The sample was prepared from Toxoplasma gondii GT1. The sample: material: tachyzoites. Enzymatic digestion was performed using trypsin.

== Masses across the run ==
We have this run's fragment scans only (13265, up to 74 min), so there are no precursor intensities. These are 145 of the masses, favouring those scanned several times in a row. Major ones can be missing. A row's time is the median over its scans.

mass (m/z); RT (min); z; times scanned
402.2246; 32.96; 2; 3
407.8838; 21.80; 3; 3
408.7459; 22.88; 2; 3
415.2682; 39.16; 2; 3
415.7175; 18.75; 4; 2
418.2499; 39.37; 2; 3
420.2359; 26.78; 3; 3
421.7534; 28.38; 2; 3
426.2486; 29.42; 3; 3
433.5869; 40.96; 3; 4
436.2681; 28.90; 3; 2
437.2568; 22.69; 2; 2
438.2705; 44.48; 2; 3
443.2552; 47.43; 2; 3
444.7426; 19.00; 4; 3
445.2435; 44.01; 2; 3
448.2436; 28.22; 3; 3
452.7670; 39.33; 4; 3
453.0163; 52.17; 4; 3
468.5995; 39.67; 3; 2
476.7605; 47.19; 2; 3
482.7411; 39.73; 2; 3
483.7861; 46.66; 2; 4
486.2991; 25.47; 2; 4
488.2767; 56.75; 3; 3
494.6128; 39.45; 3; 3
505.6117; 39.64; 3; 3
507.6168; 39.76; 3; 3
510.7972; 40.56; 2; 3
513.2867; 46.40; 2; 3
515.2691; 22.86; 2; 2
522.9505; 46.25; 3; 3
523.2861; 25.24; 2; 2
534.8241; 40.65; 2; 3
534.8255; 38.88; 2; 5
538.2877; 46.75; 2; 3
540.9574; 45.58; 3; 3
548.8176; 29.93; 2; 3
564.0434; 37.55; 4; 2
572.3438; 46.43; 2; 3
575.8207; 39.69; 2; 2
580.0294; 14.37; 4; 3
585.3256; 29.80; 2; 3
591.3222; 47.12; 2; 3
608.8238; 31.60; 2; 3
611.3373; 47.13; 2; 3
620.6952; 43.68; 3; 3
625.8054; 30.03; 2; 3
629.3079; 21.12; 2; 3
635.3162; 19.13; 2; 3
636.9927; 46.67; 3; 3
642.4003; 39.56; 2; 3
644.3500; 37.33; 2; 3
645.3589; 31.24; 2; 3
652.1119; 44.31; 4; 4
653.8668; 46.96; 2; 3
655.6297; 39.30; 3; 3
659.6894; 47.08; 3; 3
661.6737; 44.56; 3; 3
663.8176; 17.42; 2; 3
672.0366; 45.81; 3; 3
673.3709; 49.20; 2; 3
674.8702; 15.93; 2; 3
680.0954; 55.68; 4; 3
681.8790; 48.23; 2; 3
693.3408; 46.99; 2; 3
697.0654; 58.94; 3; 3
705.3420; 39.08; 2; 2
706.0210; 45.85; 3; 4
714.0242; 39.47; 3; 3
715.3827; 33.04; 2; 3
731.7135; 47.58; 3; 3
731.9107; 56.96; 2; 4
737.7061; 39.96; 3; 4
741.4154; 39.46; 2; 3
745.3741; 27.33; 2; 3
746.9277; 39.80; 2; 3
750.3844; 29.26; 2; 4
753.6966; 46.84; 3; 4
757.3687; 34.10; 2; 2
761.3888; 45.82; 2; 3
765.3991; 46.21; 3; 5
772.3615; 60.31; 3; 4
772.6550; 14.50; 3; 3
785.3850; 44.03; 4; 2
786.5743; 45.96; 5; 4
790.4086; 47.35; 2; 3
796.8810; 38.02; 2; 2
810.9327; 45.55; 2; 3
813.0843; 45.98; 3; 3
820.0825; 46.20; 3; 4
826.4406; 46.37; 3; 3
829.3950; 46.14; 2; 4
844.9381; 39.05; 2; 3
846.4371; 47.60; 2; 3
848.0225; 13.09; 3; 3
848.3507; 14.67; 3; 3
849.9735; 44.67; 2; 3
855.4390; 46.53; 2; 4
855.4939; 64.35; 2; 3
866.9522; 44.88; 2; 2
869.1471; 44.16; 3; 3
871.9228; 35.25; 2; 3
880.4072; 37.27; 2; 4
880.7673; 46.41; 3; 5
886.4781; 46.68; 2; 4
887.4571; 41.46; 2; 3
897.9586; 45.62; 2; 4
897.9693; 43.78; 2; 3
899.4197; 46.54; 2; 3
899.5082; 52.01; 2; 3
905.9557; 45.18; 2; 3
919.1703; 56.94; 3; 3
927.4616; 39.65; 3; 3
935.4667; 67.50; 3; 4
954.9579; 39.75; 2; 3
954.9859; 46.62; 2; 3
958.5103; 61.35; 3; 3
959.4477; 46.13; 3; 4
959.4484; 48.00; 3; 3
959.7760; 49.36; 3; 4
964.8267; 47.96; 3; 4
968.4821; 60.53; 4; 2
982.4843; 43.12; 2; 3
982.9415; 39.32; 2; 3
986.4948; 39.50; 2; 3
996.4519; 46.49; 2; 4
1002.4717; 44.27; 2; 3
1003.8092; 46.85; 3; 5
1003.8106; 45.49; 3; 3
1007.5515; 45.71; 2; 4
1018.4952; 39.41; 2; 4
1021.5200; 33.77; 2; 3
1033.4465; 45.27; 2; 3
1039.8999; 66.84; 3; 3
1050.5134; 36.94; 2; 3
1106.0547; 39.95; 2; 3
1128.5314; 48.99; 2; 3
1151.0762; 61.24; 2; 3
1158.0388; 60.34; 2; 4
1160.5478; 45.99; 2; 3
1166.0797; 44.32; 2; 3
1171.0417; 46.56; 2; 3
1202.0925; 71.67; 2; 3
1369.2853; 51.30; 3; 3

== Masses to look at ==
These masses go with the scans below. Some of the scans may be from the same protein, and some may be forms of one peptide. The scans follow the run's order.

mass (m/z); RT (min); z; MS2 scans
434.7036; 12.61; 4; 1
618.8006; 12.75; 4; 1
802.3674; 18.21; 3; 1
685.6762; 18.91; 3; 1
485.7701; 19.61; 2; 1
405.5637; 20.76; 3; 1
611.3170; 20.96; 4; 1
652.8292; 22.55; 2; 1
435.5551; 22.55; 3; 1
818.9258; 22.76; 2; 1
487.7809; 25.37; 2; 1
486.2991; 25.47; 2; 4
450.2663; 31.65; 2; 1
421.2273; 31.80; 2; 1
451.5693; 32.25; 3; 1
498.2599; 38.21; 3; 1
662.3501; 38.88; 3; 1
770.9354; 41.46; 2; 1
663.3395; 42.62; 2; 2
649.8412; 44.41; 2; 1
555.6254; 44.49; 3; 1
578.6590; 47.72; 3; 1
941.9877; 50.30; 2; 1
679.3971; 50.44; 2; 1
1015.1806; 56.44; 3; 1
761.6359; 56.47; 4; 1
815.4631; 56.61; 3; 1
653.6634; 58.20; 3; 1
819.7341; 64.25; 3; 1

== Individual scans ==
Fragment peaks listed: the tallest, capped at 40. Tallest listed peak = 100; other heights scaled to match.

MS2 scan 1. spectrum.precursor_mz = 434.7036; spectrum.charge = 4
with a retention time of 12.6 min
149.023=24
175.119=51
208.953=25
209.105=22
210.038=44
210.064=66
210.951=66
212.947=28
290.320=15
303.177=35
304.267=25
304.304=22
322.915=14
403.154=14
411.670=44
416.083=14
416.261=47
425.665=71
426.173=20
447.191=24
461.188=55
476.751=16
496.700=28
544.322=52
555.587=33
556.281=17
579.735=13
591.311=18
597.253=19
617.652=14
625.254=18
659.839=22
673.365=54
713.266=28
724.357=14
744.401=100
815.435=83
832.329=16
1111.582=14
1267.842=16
Sequence: AGC[Carbamidomethyl]EHASAHAAEQLQR - very high, 99%
Source protein: phenylalanine--tRNA ligase (TGGT1_306960, S7USY3)
Peak assignments:
y1 175.119
y2 303.177
y3 416.261
y4 544.322
y5 673.365
y6 744.401
y7 815.435
y8^2 476.751
y11^2 591.311
y12^2 659.839
y13^2 724.357
y15^3 555.587
b7 713.266
b9^2 461.188
b10^2 496.700
int. HA 209.105

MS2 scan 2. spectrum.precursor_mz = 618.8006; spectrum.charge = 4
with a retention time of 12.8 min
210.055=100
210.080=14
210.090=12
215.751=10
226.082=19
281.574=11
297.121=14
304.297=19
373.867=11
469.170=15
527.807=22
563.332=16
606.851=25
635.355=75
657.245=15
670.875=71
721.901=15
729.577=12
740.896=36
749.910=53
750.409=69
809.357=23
Sequence: ENADGASGSGQGTAGSAGASSRPVKPR - low, 60%
Source protein: RSC6/BAF60A-like with A SWIB domain, related protein (TGGT1_248120, S7V1Q1), if the peptide is right
Peak assignments:
y10^2 527.807
y11^2 563.332
y12^2 606.851
y13^2 635.355
y14^2 670.875
y16^2 749.910
y16-H2O^2 740.896
b2-H2O 226.082
b3-H2O 297.121
b5-H2O 469.170
y16^2 isotope 750.409

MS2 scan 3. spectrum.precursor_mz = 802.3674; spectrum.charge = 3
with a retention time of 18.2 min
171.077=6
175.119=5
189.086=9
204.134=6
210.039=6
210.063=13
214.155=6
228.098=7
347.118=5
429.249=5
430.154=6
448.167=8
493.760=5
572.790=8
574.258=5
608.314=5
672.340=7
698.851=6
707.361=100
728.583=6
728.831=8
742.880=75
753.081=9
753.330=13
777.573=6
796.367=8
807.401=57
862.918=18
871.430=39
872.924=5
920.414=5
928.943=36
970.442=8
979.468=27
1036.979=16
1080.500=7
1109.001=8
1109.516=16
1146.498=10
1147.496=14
Sequence: TSGSDTDQEAPTASAASRPAGSGGAR - very high, 99%
Source protein: PLU-1 family protein (TGGT1_253750, S7ULT6)
Peak assignments:
y1 175.119
y8 672.340
y11^2 493.760
y13^2 572.790
y14^2 608.314
y16^2 707.361
y17^2 742.880
y18^2 807.401
y19^2 871.430
y20^2 928.943
y21^2 979.468
y22^2 1036.979
y23^2 1080.500
y24^2 1109.001
b2 189.086
b5 448.167
y16-NH3^2 698.851
y19-NH3^2 862.918
b2-H2O 171.077
b3-H2O 228.098
b5-H2O 430.154
precursor-H2O^3 796.367
int. SGSD 347.118

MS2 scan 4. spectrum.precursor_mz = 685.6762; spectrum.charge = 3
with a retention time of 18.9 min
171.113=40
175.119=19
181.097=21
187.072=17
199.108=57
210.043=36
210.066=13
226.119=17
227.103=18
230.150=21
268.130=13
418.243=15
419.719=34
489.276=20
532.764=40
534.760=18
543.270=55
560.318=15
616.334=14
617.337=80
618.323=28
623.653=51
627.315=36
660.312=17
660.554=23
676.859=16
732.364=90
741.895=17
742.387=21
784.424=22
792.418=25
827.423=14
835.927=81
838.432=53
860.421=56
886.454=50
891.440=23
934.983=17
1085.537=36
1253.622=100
Sequence: ADPTSTTKPAPQQN[Deamidated]GAAGVSR - very high, 98%
Source protein: PLU-1 family protein (TGGT1_253750, S7ULT6)
Peak assignments:
y1 175.119
y4 418.243
y5 489.276
y6 560.318
y7 617.337
y8 732.364
y9 860.421
y11 1085.537
y11^2 543.270
y13 1253.622
y13^2 627.315
y15^2 741.895
y16^2 792.418
y17^2 835.927
y18^2 886.454
y19^2 934.983
y19^3 623.653
b2 187.072
y11-NH3^2 534.760
y17-NH3^2 827.423
int. PT-CO 171.113
int. PT-H2O 181.097
int. PT 199.108
int. PQ 226.119
int. TK 230.150
int. PTSTTK 616.334

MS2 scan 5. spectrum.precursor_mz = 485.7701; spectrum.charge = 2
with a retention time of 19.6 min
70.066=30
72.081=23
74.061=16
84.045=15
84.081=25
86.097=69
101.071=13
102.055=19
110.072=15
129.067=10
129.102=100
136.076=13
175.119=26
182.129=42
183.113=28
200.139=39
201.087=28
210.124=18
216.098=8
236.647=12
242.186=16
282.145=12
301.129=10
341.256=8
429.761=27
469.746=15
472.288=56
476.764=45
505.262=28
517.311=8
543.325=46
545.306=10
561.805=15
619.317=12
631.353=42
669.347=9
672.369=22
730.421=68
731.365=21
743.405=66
Sequence: QVAEAPISR - very high, 99%
Source protein: Calcium-dependent protein kinase 1 (TGGT1_206590, S7W2U0)
Peak assignments:
y1 175.119
y4 472.288
y4^2 236.647
y5 543.325
y6 672.369
y7 743.405
b2-H2O 210.124
b3-NH3 282.145
a1 101.071
a2 200.139
precursor-H2O^2 476.764
int. AE 201.087
imm. P 70.066
imm. V 72.081
imm. E-H2O 84.045
imm. L/I 86.097
imm. E 102.055
Apparently also in the isolation window: LKVNASLAR (2+), giving b2 242.186, b3 341.256, y5 517.311, y6 631.353, y7 730.421

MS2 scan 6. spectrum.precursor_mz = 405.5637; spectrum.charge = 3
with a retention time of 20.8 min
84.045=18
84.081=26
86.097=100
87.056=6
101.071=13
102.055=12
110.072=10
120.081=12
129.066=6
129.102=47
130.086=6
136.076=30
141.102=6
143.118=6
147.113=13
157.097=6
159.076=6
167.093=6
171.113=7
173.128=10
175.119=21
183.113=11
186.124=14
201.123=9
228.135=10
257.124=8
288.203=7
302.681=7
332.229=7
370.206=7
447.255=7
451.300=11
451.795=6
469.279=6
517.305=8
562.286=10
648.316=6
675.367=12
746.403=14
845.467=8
Sequence: LGAQVALDDGKK - very high, 99%
Source protein: RSC6/BAF60A-like with A SWIB domain, related protein (TGGT1_248120, S7V1Q1)
Peak assignments:
y1 147.113
y3 332.229
y4 447.255
y5 562.286
y6 675.367
y7 746.403
y8 845.467
b2 171.113
b4 370.206
b5 469.279
y1-H2O 129.102
y1-NH3 130.086
a2 143.118
int. GAQ 257.124
imm. Q-NH3 84.045
imm. K-NH3 84.081
imm. L/I 86.097
imm. Q 101.071

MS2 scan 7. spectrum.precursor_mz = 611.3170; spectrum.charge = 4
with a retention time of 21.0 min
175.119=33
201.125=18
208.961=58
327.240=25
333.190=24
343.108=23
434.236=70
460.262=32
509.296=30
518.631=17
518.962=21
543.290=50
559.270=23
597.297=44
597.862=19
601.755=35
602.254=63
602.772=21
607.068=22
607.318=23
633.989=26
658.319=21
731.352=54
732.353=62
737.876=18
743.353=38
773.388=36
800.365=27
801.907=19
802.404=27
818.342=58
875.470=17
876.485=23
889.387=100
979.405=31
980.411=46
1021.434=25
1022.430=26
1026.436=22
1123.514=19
Sequence: RAVVQRPTLGSGPPHAC[Carbamidomethyl]DSPSPR - high, 90%
Source protein: Calcium-dependent protein kinase 1 (TGGT1_206590, S7W2U0)
Peak assignments:
y1 175.119
y5 543.290
y6 658.319
y7 818.342
y8 889.387
y9 1026.436
y10 1123.514
b15^3 518.631
b18^3 633.989
y11-NH3^2 602.254
precursor-NH3^4 607.068
b15^3 isotope 518.962
precursor-NH3^4 isotope 607.318

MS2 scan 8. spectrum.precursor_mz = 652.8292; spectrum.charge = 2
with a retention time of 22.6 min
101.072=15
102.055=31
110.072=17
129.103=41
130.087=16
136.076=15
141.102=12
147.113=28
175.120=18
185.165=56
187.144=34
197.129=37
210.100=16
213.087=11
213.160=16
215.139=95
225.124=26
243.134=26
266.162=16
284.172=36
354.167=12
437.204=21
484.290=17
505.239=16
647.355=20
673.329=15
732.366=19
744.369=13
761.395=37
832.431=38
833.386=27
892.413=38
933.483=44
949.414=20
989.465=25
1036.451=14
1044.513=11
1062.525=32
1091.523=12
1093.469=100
Sequence: ELETANYSIHK - very high, 99%
Source protein: Oxidoreductase, short chain dehydrogenase/reductase family protein (TGGT1_231920, S7WJ25)
Peak assignments:
y1 147.113
y2 284.172
y4 484.290
y5 647.355
y6 761.395
y7 832.431
y8 933.483
y9 1062.525
b2 243.134
y1-H2O 129.103
y1-NH3 130.087
y2-H2O 266.162
y6-NH3 744.369
y9-H2O 1044.513
b2-H2O 225.124
b3-H2O 354.167
a1 102.055
a2 215.139
imm. H 110.072
imm. Y 136.076

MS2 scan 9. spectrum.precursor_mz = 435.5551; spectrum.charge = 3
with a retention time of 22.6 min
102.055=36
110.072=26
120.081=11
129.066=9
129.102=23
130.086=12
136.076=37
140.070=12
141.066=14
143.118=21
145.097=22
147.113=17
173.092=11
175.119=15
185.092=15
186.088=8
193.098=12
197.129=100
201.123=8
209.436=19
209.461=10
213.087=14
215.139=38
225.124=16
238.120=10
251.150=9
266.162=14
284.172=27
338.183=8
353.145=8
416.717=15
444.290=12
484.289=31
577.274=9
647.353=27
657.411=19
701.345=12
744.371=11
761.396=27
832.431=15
Same neutral mass as scan 8, at another charge and at about the same time. Shared peaks include that scan's y1, y2, y4, y5, y6 and y7.
Sequence: ELETANYSIHK - very high, 99%
Source protein: Oxidoreductase, short chain dehydrogenase/reductase family protein (TGGT1_231920, S7WJ25)
Peak assignments:
y1 147.113
y2 284.172
y4 484.289
y5 647.353
y6 761.396
y7 832.431
y7^2 416.717
y1-H2O 129.102
y1-NH3 130.086
y2-H2O 266.162
y6-NH3 744.371
b2-H2O 225.124
a1 102.055
a2 215.139
int. TA-CO 145.097
int. TA 173.092
int. AN 186.088
int. SI 201.123
int. IH 251.150
int. SIH 338.183
imm. H 110.072
imm. Y 136.076

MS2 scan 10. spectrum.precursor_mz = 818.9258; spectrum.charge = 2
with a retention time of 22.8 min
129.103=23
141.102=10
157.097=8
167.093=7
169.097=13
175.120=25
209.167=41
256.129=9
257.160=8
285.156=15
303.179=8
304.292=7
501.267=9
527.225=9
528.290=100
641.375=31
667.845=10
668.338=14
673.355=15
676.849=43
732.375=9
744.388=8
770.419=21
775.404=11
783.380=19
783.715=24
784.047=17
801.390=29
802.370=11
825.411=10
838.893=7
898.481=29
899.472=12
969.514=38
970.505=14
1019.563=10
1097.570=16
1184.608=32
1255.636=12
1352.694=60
Sequence: VGQPASQAQELPQQR - very high, 99%
Source protein: WD domain, G-beta repeat-containing protein (TGGT1_312260, S7UTH0)
Peak assignments:
y1 175.120
y2 303.179
y4 528.290
y5 641.375
y6 770.419
y7 898.481
y8 969.514
y9 1097.570
y10 1184.608
y11 1255.636
y12 1352.694
y12^2 676.849
b2 157.097
b3 285.156
b7 668.338
y12-H2O^2 667.845
y13-NH3^2 732.375
a2 129.103
a3 257.160
int. PA-CO 141.102
int. PA 169.097
int. PAS 256.129

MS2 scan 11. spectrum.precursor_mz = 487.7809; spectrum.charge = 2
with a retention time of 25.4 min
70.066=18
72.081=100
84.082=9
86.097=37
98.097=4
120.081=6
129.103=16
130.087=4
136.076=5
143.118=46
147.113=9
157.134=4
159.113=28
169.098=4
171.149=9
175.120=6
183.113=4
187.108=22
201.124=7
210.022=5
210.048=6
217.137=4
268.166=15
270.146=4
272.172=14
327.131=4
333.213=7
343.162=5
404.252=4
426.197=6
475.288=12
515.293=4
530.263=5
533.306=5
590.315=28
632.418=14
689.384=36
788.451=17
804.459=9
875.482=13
Sequence: VSVVDAASVK - very high, 99%
Source protein: Uncharacterized protein (TGGT1_209420, A0A125YUC4)
Peak assignments:
y1 147.113
y3 333.213
y4 404.252
y5 475.288
y6 590.315
y7 689.384
y8 788.451
y9 875.482
b2 187.108
y1-H2O 129.103
y1-NH3 130.087
b2-H2O 169.098
b3-H2O 268.166
a2 159.113
imm. V 72.081
imm. K-NH3 84.082

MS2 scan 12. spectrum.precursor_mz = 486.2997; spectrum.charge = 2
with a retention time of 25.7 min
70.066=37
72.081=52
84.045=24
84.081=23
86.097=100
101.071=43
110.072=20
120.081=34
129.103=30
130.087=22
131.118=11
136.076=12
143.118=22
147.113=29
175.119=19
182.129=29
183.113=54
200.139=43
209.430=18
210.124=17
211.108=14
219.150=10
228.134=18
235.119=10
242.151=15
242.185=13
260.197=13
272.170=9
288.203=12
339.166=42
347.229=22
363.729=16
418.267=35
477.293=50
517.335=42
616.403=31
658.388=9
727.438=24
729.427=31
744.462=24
Sequence: QVQVVASLK - very high, 99%
Source protein: phenylalanine--tRNA ligase (TGGT1_306960, S7USY3)
Peak assignments:
y1 147.113
y2 260.197
y3 347.229
y4 418.267
y5 517.335
y6 616.403
y7 744.462
b2 228.134
y1-H2O 129.103
y1-NH3 130.087
y2-H2O 242.185
y7-NH3 727.438
y7-H2O^2 363.729
b2-H2O 210.124
b2-NH3 211.108
b3-NH3 339.166
a1 101.071
a2 200.139
precursor-H2O^2 477.293
imm. V 72.081
imm. Q-NH3 84.045
imm. K-NH3 84.081
imm. L/I 86.097

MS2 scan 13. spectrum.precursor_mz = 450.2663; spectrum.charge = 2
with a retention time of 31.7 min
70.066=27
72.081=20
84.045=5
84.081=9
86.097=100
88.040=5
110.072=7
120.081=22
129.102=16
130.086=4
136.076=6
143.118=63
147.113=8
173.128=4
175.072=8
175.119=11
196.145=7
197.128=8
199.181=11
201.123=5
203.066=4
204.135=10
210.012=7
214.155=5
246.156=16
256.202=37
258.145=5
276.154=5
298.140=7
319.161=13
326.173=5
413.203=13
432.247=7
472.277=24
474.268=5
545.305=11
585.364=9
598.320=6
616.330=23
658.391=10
Sequence: QLLALDAR - high, 90%; or NSLLPVEK - very low, 10%
Different peptides fit this precursor.
Source protein: PLU-1 family protein (TGGT1_253750, S7ULT6)
Peak assignments, taking the likeliest candidate:
y1 175.119
y2 246.156
y4 474.268
y5 545.305
y6 658.391
a2 214.155
imm. Q-NH3 84.045
imm. L/I 86.097
imm. D 88.040

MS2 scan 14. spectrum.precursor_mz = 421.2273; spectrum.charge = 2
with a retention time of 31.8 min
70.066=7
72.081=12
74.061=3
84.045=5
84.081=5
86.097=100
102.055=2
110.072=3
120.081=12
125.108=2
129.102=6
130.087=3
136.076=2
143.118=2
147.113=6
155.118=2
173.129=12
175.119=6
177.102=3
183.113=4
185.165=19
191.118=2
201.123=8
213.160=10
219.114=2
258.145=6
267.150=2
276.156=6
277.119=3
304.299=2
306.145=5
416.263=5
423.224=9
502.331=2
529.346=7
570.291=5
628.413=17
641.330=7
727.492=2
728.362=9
Sequence: LSAFFEK - very high, 99%
Source protein: Uncharacterized protein (TGGT1_209420, A0A125YUC4)
Peak assignments:
y1 147.113
y2 276.156
y3 423.224
y4 570.291
y5 641.330
y6 728.362
b2 201.123
y1-H2O 129.102
y1-NH3 130.087
y2-H2O 258.145
b2-H2O 183.113
a2 173.129
int. AF-CO 191.118
int. AF 219.114
int. FE 277.119
int. SAF 306.145
imm. E-H2O 84.045
imm. K-NH3 84.081
imm. L/I 86.097
imm. E 102.055
imm. F 120.081

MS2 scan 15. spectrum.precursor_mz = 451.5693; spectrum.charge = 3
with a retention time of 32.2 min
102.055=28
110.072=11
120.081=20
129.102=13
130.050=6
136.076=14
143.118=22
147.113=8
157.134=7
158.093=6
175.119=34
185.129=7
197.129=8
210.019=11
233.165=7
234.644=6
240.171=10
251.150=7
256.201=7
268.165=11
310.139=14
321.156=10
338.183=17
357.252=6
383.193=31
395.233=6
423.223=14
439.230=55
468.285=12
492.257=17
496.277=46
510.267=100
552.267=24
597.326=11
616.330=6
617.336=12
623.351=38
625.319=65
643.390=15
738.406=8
Sequence: no peptide assigned

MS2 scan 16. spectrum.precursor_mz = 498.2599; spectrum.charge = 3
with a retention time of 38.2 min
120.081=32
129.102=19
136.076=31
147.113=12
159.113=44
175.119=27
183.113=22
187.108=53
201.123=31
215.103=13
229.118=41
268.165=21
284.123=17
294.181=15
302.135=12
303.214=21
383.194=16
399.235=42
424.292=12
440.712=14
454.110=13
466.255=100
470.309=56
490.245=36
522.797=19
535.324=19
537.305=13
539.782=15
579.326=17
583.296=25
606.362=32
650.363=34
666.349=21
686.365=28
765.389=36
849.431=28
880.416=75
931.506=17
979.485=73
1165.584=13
Sequence: LDVSVVDDAFEKR - very high, 99%
Source protein: Oxidoreductase, short chain dehydrogenase/reductase family protein (TGGT1_231920, S7WJ25)
Peak assignments:
y1 175.119
y2 303.214
y4 579.326
y5 650.363
y6 765.389
y6^2 383.194
y7 880.416
y7^2 440.712
y8 979.485
y8^2 490.245
y9^2 539.782
y10 1165.584
y10^2 583.296
b2 229.118
a2 201.123
int. VS-CO 159.113
int. VS 187.108
int. DV 215.103
int. DVS-H2O 284.123
int. DVS 302.135
imm. F 120.081

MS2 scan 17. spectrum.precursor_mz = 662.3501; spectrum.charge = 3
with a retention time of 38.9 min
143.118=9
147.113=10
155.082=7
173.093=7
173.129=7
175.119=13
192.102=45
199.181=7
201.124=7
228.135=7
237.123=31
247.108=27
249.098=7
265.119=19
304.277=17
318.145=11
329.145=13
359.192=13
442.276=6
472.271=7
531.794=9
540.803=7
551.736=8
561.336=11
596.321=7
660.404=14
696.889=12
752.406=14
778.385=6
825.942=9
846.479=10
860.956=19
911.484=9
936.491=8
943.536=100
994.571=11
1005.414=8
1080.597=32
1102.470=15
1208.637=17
Sequence: YTAEQALQHPWVTTLAR - very high, 99%
Source protein: Calcium-dependent protein kinase 1 (TGGT1_206590, S7W2U0)
Peak assignments:
y1 175.119
y5 561.336
y6 660.404
y7 846.479
y8 943.536
y8^2 472.271
y9 1080.597
y9^2 540.803
y12^2 696.889
y15^2 860.956
y16^2 911.484
b2 265.119
y4-H2O 442.276
y9-H2O^2 531.794
y10-NH3^2 596.321
y13-NH3^2 752.406
b2-H2O 247.108
b3-H2O 318.145
a2 237.123
int. TA-H2O 155.082
int. TA 173.093
int. VT-CO 173.129
int. VT 201.124
int. AEQ 329.145

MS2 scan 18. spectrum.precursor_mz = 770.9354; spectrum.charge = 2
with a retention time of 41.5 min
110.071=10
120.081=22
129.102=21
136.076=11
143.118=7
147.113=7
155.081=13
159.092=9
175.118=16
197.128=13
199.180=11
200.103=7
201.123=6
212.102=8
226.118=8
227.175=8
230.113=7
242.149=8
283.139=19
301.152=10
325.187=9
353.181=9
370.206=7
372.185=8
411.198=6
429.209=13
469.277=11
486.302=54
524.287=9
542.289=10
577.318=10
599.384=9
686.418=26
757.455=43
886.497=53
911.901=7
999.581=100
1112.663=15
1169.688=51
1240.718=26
Sequence: ATQAGILEASIPITR - very high, 99%
Source protein: phenylalanine--tRNA ligase (TGGT1_306960, S7USY3)
Peak assignments:
y1 175.118
y4 486.302
y5 599.384
y6 686.418
y7 757.455
y8 886.497
y9 999.581
y10 1112.663
y11 1169.688
y12 1240.718
b3 301.152
b4 372.185
b5 429.209
b6 542.289
y4-NH3 469.277
b2-H2O 155.081
b3-H2O 283.139
b5-H2O 411.198
b6-H2O 524.287
int. IL-CO 199.180
int. QA 200.103
int. SI 201.123
int. TQ-H2O 212.102
int. IL 227.175
int. TQ 230.113
int. AGI 242.149
int. QAGI 370.206

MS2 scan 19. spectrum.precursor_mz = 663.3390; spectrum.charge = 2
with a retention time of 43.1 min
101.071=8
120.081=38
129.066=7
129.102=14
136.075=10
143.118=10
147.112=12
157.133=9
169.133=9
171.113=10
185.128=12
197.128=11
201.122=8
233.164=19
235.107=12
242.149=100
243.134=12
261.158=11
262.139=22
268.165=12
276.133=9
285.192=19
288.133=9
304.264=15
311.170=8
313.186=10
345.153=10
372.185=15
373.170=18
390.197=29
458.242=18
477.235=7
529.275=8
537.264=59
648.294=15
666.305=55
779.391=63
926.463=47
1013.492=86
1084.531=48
Sequence: AGLASFIEFQDK - very high, 99%
Source protein: phenylalanine--tRNA ligase (TGGT1_306960, S7USY3)
Peak assignments:
y1 147.112
y2 262.139
y3 390.197
y4 537.264
y5 666.305
y6 779.391
y7 926.463
y8 1013.492
y9 1084.531
b2 129.066
b3 242.149
b4 313.186
y1-H2O 129.102
y3-H2O 372.185
y3-NH3 373.170
y5-H2O 648.294
b6-H2O 529.275
a2 101.071
a4 285.192
int. GL-CO 143.118
int. LA-CO 157.133
int. GL 171.113
int. LA 185.128
int. FI-CO 233.164
int. SF 235.107
int. IE 243.134
int. FI 261.158
int. FQ 276.133
int. SFIE 477.235
imm. F 120.081

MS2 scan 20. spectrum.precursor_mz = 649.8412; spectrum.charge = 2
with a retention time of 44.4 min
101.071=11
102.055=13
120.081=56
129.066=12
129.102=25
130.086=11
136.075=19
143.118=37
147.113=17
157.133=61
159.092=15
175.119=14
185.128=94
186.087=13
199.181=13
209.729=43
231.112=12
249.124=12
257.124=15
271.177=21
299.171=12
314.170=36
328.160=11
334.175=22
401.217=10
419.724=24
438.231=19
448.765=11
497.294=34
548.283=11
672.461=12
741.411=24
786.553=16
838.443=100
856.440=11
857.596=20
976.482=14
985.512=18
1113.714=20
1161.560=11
Sequence: IAEFPGFVFSGK - high, 90%
Source protein: WD domain, G-beta repeat-containing protein (TGGT1_312260, S7UTH0)
Peak assignments:
y1 147.113
y4 438.231
y8 838.443
y8^2 419.724
y9 985.512
b2 185.128
b3 314.170
y1-H2O 129.102
y1-NH3 130.086
y6-NH3^2 334.175
a2 157.133
int. PGFV 401.217
int. PGFVF 548.283
imm. E 102.055
imm. F 120.081

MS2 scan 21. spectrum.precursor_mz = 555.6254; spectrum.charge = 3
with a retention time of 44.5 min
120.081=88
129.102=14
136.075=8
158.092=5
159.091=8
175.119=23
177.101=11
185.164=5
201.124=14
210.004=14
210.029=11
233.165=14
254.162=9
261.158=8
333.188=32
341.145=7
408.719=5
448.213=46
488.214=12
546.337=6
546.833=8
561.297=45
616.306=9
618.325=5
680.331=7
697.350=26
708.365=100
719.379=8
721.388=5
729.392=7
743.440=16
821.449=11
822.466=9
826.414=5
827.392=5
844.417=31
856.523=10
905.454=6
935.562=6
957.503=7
Sequence: DLKPENFLFLDSAR - very high, 99%
Source protein: Calcium-dependent protein kinase 1 (TGGT1_206590, S7W2U0)
Peak assignments:
y1 175.119
y3 333.188
y4 448.213
y5 561.297
y6 708.365
y7 821.449
b6 697.350
b7 844.417
b8 957.503
y1-NH3 158.092
b7-H2O 826.414
b7-NH3 827.392
a2 201.124
int. FL-CO 233.165
int. FL 261.158
int. PEN 341.145
int. PENF 488.214
imm. F 120.081

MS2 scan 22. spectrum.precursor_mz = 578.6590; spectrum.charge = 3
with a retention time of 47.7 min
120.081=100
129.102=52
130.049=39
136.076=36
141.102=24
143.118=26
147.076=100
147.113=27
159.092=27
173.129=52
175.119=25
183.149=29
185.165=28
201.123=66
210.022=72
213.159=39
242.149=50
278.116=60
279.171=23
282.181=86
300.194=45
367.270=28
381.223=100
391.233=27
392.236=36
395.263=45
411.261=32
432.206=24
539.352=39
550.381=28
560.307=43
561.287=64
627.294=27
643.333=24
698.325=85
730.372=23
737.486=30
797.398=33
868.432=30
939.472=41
Sequence: APLLLSSIAAVAMDPHK - very high, 99%
Source protein: WD domain, G-beta repeat-containing protein (TGGT1_312260, S7UTH0)
Peak assignments:
y1 147.113
y3 381.223
y5 627.294
y6 698.325
y7 797.398
y8 868.432
y9 939.472
b3 282.181
b4 395.263
y1-H2O 129.102
y11-H2O^2 561.287
a2 141.102
a4 367.270
int. AAV 242.149

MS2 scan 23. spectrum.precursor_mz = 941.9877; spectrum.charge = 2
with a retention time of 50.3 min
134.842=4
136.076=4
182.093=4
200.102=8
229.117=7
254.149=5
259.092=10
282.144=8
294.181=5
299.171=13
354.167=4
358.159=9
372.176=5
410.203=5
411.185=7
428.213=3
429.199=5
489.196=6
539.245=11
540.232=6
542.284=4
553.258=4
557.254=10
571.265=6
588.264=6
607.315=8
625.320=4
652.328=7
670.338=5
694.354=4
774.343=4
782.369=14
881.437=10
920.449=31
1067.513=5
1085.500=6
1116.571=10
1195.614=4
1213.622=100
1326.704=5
Sequence: QAVEELPPVPEFDVWK - very high, 99%
Source protein: Uncharacterized protein (TGGT1_209420, A0A125YUC4)
Peak assignments:
y5 694.354
y7 920.449
y9 1116.571
y10 1213.622
y10^2 607.315
y11 1326.704
b2 200.102
b3 299.171
b4 428.213
b5 557.254
b6 670.338
y10-H2O 1195.614
b2-H2O 182.093
b3-NH3 282.144
b4-H2O 410.203
b4-NH3 411.185
b5-H2O 539.245
b5-NH3 540.232
b6-H2O 652.328
int. VE 229.117
int. EE 259.092
int. PPV 294.181
int. EEL-H2O 354.167
int. VEE 358.159
int. EEL 372.176
int. AVEE 429.199
int. PEFD 489.196
int. PEFDV 588.264
int. PEFDVW 774.343

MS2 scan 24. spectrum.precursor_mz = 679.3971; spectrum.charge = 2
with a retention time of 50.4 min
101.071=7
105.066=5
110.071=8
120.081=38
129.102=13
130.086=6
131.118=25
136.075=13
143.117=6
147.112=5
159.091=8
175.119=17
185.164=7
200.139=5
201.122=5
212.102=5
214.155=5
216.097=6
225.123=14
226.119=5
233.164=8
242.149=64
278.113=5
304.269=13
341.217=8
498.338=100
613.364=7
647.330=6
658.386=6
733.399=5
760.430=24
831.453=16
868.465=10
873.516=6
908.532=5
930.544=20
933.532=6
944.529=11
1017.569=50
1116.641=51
Sequence: LQVSGLFDPLLR - very high, 99%
Source protein: Vps51/Vps67 protein (TGGT1_305560, S7UI61)
Peak assignments:
y1 175.119
y4 498.338
y5 613.364
y6 760.430
y7 873.516
y8 930.544
y9 1017.569
y10 1116.641
b2 242.149
b3 341.217
b2-NH3 225.123
a2 214.155
imm. Q 101.071
imm. F 120.081

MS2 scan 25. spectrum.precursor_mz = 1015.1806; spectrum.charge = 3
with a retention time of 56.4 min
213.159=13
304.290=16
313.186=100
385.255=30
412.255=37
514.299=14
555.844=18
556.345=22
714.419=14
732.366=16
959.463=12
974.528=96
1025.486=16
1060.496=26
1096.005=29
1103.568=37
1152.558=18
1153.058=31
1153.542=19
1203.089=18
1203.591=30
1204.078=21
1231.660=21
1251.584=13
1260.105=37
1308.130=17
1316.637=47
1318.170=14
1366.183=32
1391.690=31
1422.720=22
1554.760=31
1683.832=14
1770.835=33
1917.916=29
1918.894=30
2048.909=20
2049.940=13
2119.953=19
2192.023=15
Sequence: AQIVLNTLAAMFSEYC[Carbamidomethyl]KEPYTVEPIR - very high, 99%
Source protein: phenylalanine--tRNA ligase (TGGT1_306960, S7USY3)
Peak assignments:
y3 385.255
y4 514.299
y6 714.419
y8 974.528
y9 1103.568
y10 1231.660
y11 1391.690
y12 1554.760
y13 1683.832
y14 1770.835
y15 1917.916
y15^2 959.463
y16 2048.909
y17 2119.953
y17^2 1060.496
y18^2 1096.005
y19^2 1152.558
y20^2 1203.089
y21^2 1260.105
y22^2 1316.637
y23^2 1366.183
y24^2 1422.720
b3 313.186
b4 412.255
y21-NH3^2 1251.584
y22-NH3^2 1308.130
int. IV 213.159
y19^2 isotope 1153.058
y20^2 isotope 1203.591

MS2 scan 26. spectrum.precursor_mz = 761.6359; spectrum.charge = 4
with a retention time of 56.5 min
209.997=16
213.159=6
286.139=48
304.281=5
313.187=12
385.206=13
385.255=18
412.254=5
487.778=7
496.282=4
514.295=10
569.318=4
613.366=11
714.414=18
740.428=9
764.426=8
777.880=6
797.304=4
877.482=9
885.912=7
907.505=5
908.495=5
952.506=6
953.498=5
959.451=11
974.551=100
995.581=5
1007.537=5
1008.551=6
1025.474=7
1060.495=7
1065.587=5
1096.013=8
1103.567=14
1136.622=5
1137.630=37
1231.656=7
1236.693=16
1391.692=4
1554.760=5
The same neutral mass as scan 25, at another charge and at about the same time. The peaks in common include that scan's y6, y9, y10, y11, y12, y15^2, y17^2 and y18^2.
Sequence: AQIVLNTLAAMFSEYC[Carbamidomethyl]KEPYTVEPIR - very high, 99%
Source protein: phenylalanine--tRNA ligase (TGGT1_306960, S7USY3)
Peak assignments:
y3 385.255
y4 514.295
y5 613.366
y6 714.414
y7 877.482
y9 1103.567
y10 1231.656
y11 1391.692
y12 1554.760
y12^2 777.880
y14^2 885.912
y15^2 959.451
y17^2 1060.495
y18^2 1096.013
b3 313.187
b4 412.254
b7 740.428
b10 995.581
y4-H2O 496.282

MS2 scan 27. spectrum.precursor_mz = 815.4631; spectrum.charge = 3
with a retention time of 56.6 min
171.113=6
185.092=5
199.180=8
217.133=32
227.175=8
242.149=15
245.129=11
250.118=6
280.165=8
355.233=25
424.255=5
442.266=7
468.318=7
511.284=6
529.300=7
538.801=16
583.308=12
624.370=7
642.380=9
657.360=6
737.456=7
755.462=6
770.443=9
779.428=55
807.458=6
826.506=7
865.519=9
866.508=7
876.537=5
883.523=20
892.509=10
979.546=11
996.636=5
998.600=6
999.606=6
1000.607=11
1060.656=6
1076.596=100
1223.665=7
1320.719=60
Sequence: ILQISSLAGLQPFPSLPVYSSVK - very high, 99%
Source protein: Oxidoreductase, short chain dehydrogenase/reductase family protein (TGGT1_231920, S7WJ25)
Peak assignments:
y5 583.308
y7 779.428
y8 892.509
y9 979.546
y10 1076.596
y10^2 538.801
y11 1223.665
y12 1320.719
b2 227.175
b3 355.233
b4 468.318
b6 642.380
b7 755.462
b8 826.506
b9 883.523
b6-H2O 624.370
b7-H2O 737.456
b9-H2O 865.519
a2 199.180
int. GL 171.113
int. PS 185.092
int. PF-CO 217.133
int. LQ 242.149
int. PF 245.129
int. LQIS 442.266
int. PSLPVY 657.360

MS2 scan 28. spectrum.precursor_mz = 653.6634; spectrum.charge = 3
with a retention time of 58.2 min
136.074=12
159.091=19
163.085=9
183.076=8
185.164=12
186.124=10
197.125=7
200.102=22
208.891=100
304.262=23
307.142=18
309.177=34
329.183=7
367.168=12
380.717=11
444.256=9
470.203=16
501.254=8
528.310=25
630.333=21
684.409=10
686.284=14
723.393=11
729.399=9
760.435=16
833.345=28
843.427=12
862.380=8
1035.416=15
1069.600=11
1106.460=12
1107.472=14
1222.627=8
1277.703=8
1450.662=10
Against scan 25, this peptide measures about 1084.55 Da lighter. Shifted by that mass: that scan's y11 to 307.142 (y2 here), y12 to 470.203 (y3 here), y14 to 686.284 (y5 here), y15 to 833.345 (y6 here), y17 to 1035.416 (y8 here).
Sequence: AQIVLNTLAAMFSEYC[Carbamidomethyl]K - high, 90%
Source protein: phenylalanine--tRNA ligase (TGGT1_306960, S7USY3)
Peak assignments:
y2 307.142
y3 470.203
y5 686.284
y6 833.345
y8 1035.416
y9 1106.460
b2 200.102
b2-NH3 183.076
b7-NH3 723.393
int. LNT 329.183
imm. Y 136.074
y9 isotope 1107.472

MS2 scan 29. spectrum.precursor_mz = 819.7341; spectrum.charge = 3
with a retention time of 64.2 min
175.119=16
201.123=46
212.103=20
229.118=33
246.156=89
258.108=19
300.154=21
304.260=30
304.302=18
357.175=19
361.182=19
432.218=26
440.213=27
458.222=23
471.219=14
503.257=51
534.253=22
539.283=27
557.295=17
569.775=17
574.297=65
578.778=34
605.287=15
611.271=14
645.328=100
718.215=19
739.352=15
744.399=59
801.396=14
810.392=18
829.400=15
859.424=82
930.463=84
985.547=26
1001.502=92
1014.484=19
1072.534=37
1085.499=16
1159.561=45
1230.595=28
Sequence: DLAGTVEAAGEAAAASAAADVAAAADAR - very high, 99%
Source protein: PLU-1 family protein (TGGT1_253750, S7ULT6)
Peak assignments:
y1 175.119
y2 246.156
y3 361.182
y4 432.218
y5 503.257
y6 574.297
y7 645.328
y8 744.399
y9 859.424
y10 930.463
y11 1001.502
y12 1072.534
y13 1159.561
y14 1230.595
b2 229.118
b3 300.154
b4 357.175
b5 458.222
b6 557.295
b11 1014.484
b12 1085.499
b5-H2O 440.213
b6-H2O 539.283
b8-H2O 739.352
b9-H2O 810.392
a2 201.123
int. AGE 258.108

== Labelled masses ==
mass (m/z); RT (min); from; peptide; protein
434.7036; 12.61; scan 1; AGC[Carbamidomethyl]EHASAHAAEQLQR; phenylalanine--tRNA ligase (S7USY3)
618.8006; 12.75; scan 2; ENADGASGSGQGTAGSAGASSRPVKPR (uncertain); RSC6/BAF60A-like with A SWIB domain, related protein (S7V1Q1), if the peptide is right
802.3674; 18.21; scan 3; TSGSDTDQEAPTASAASRPAGSGGAR; PLU-1 family protein (S7ULT6)
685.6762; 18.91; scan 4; ADPTSTTKPAPQQN[Deamidated]GAAGVSR; PLU-1 family protein (S7ULT6)
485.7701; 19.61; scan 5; QVAEAPISR; Calcium-dependent protein kinase 1 (S7W2U0)
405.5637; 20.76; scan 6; LGAQVALDDGKK; RSC6/BAF60A-like with A SWIB domain, related protein (S7V1Q1)
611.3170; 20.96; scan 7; RAVVQRPTLGSGPPHAC[Carbamidomethyl]DSPSPR; Calcium-dependent protein kinase 1 (S7W2U0)
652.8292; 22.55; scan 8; ELETANYSIHK; Oxidoreductase, short chain dehydrogenase/reductase family protein (S7WJ25)
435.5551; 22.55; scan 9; ELETANYSIHK; Oxidoreductase, short chain dehydrogenase/reductase family protein (S7WJ25)
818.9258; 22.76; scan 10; VGQPASQAQELPQQR; WD domain, G-beta repeat-containing protein (S7UTH0)
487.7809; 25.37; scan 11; VSVVDAASVK; Uncharacterized protein (A0A125YUC4)
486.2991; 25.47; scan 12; QVQVVASLK; phenylalanine--tRNA ligase (S7USY3)
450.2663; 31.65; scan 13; QLLALDAR; PLU-1 family protein (S7ULT6)
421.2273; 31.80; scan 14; LSAFFEK; Uncharacterized protein (A0A125YUC4)
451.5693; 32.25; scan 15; not assigned; -
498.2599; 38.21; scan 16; LDVSVVDDAFEKR; Oxidoreductase, short chain dehydrogenase/reductase family protein (S7WJ25)
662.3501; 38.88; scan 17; YTAEQALQHPWVTTLAR; Calcium-dependent protein kinase 1 (S7W2U0)
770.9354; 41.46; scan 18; ATQAGILEASIPITR; phenylalanine--tRNA ligase (S7USY3)
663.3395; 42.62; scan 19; AGLASFIEFQDK; phenylalanine--tRNA ligase (S7USY3)
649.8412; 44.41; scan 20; IAEFPGFVFSGK; WD domain, G-beta repeat-containing protein (S7UTH0)
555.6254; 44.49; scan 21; DLKPENFLFLDSAR; Calcium-dependent protein kinase 1 (S7W2U0)
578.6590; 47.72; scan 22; APLLLSSIAAVAMDPHK; WD domain, G-beta repeat-containing protein (S7UTH0)
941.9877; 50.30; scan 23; QAVEELPPVPEFDVWK; Uncharacterized protein (A0A125YUC4)
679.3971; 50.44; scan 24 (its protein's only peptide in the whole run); LQVSGLFDPLLR; Vps51/Vps67 protein (S7UI61) (rests on one peptide)
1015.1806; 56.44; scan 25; AQIVLNTLAAMFSEYC[Carbamidomethyl]KEPYTVEPIR; phenylalanine--tRNA ligase (S7USY3)
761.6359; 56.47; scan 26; AQIVLNTLAAMFSEYC[Carbamidomethyl]KEPYTVEPIR; phenylalanine--tRNA ligase (S7USY3)
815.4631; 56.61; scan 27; ILQISSLAGLQPFPSLPVYSSVK; Oxidoreductase, short chain dehydrogenase/reductase family protein (S7WJ25)
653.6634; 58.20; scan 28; AQIVLNTLAAMFSEYC[Carbamidomethyl]K; phenylalanine--tRNA ligase (S7USY3)
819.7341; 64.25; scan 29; DLAGTVEAAGEAAAASAAADVAAAADAR; PLU-1 family protein (S7ULT6)

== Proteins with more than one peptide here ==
- Scans 1, 12, 18, 19, 25, 26 and 28: 6 peptides of phenylalanine--tRNA ligase (TGGT1_306960, S7USY3). These scans cover residues 122-133, 251-276, 356-370, 574-589 and 613-621 of its 675 residues.
- Scans 3, 4, 13 and 29: 4 peptides of PLU-1 family protein (TGGT1_253750, S7ULT6). These scans cover residues 98-105, 991-1016, 1847-1874 and 3018-3038 of its 8088 residues.
- Scans 5, 7, 17 and 21: 4 peptides of Calcium-dependent protein kinase 1 (TGGT1_206590, S7W2U0). These scans cover residues 244-252, 396-409, 519-535 and 743-765 of its 786 residues.
- Scans 8, 9, 16 and 27: 3 peptides of Oxidoreductase, short chain dehydrogenase/reductase family protein (TGGT1_231920, S7WJ25). These scans cover residues 86-109 and 186-208 of its 303 residues.
- Scans 10, 20 and 22: 3 peptides of WD domain, G-beta repeat-containing protein (TGGT1_312260, S7UTH0). These scans cover residues 11-25, 333-344 and 352-368 of its 904 residues.
- Scans 11, 14 and 23: 3 peptides of Uncharacterized protein (TGGT1_209420, A0A125YUC4). These scans cover residues 4-10, 67-76 and 200-215 of its 250 residues.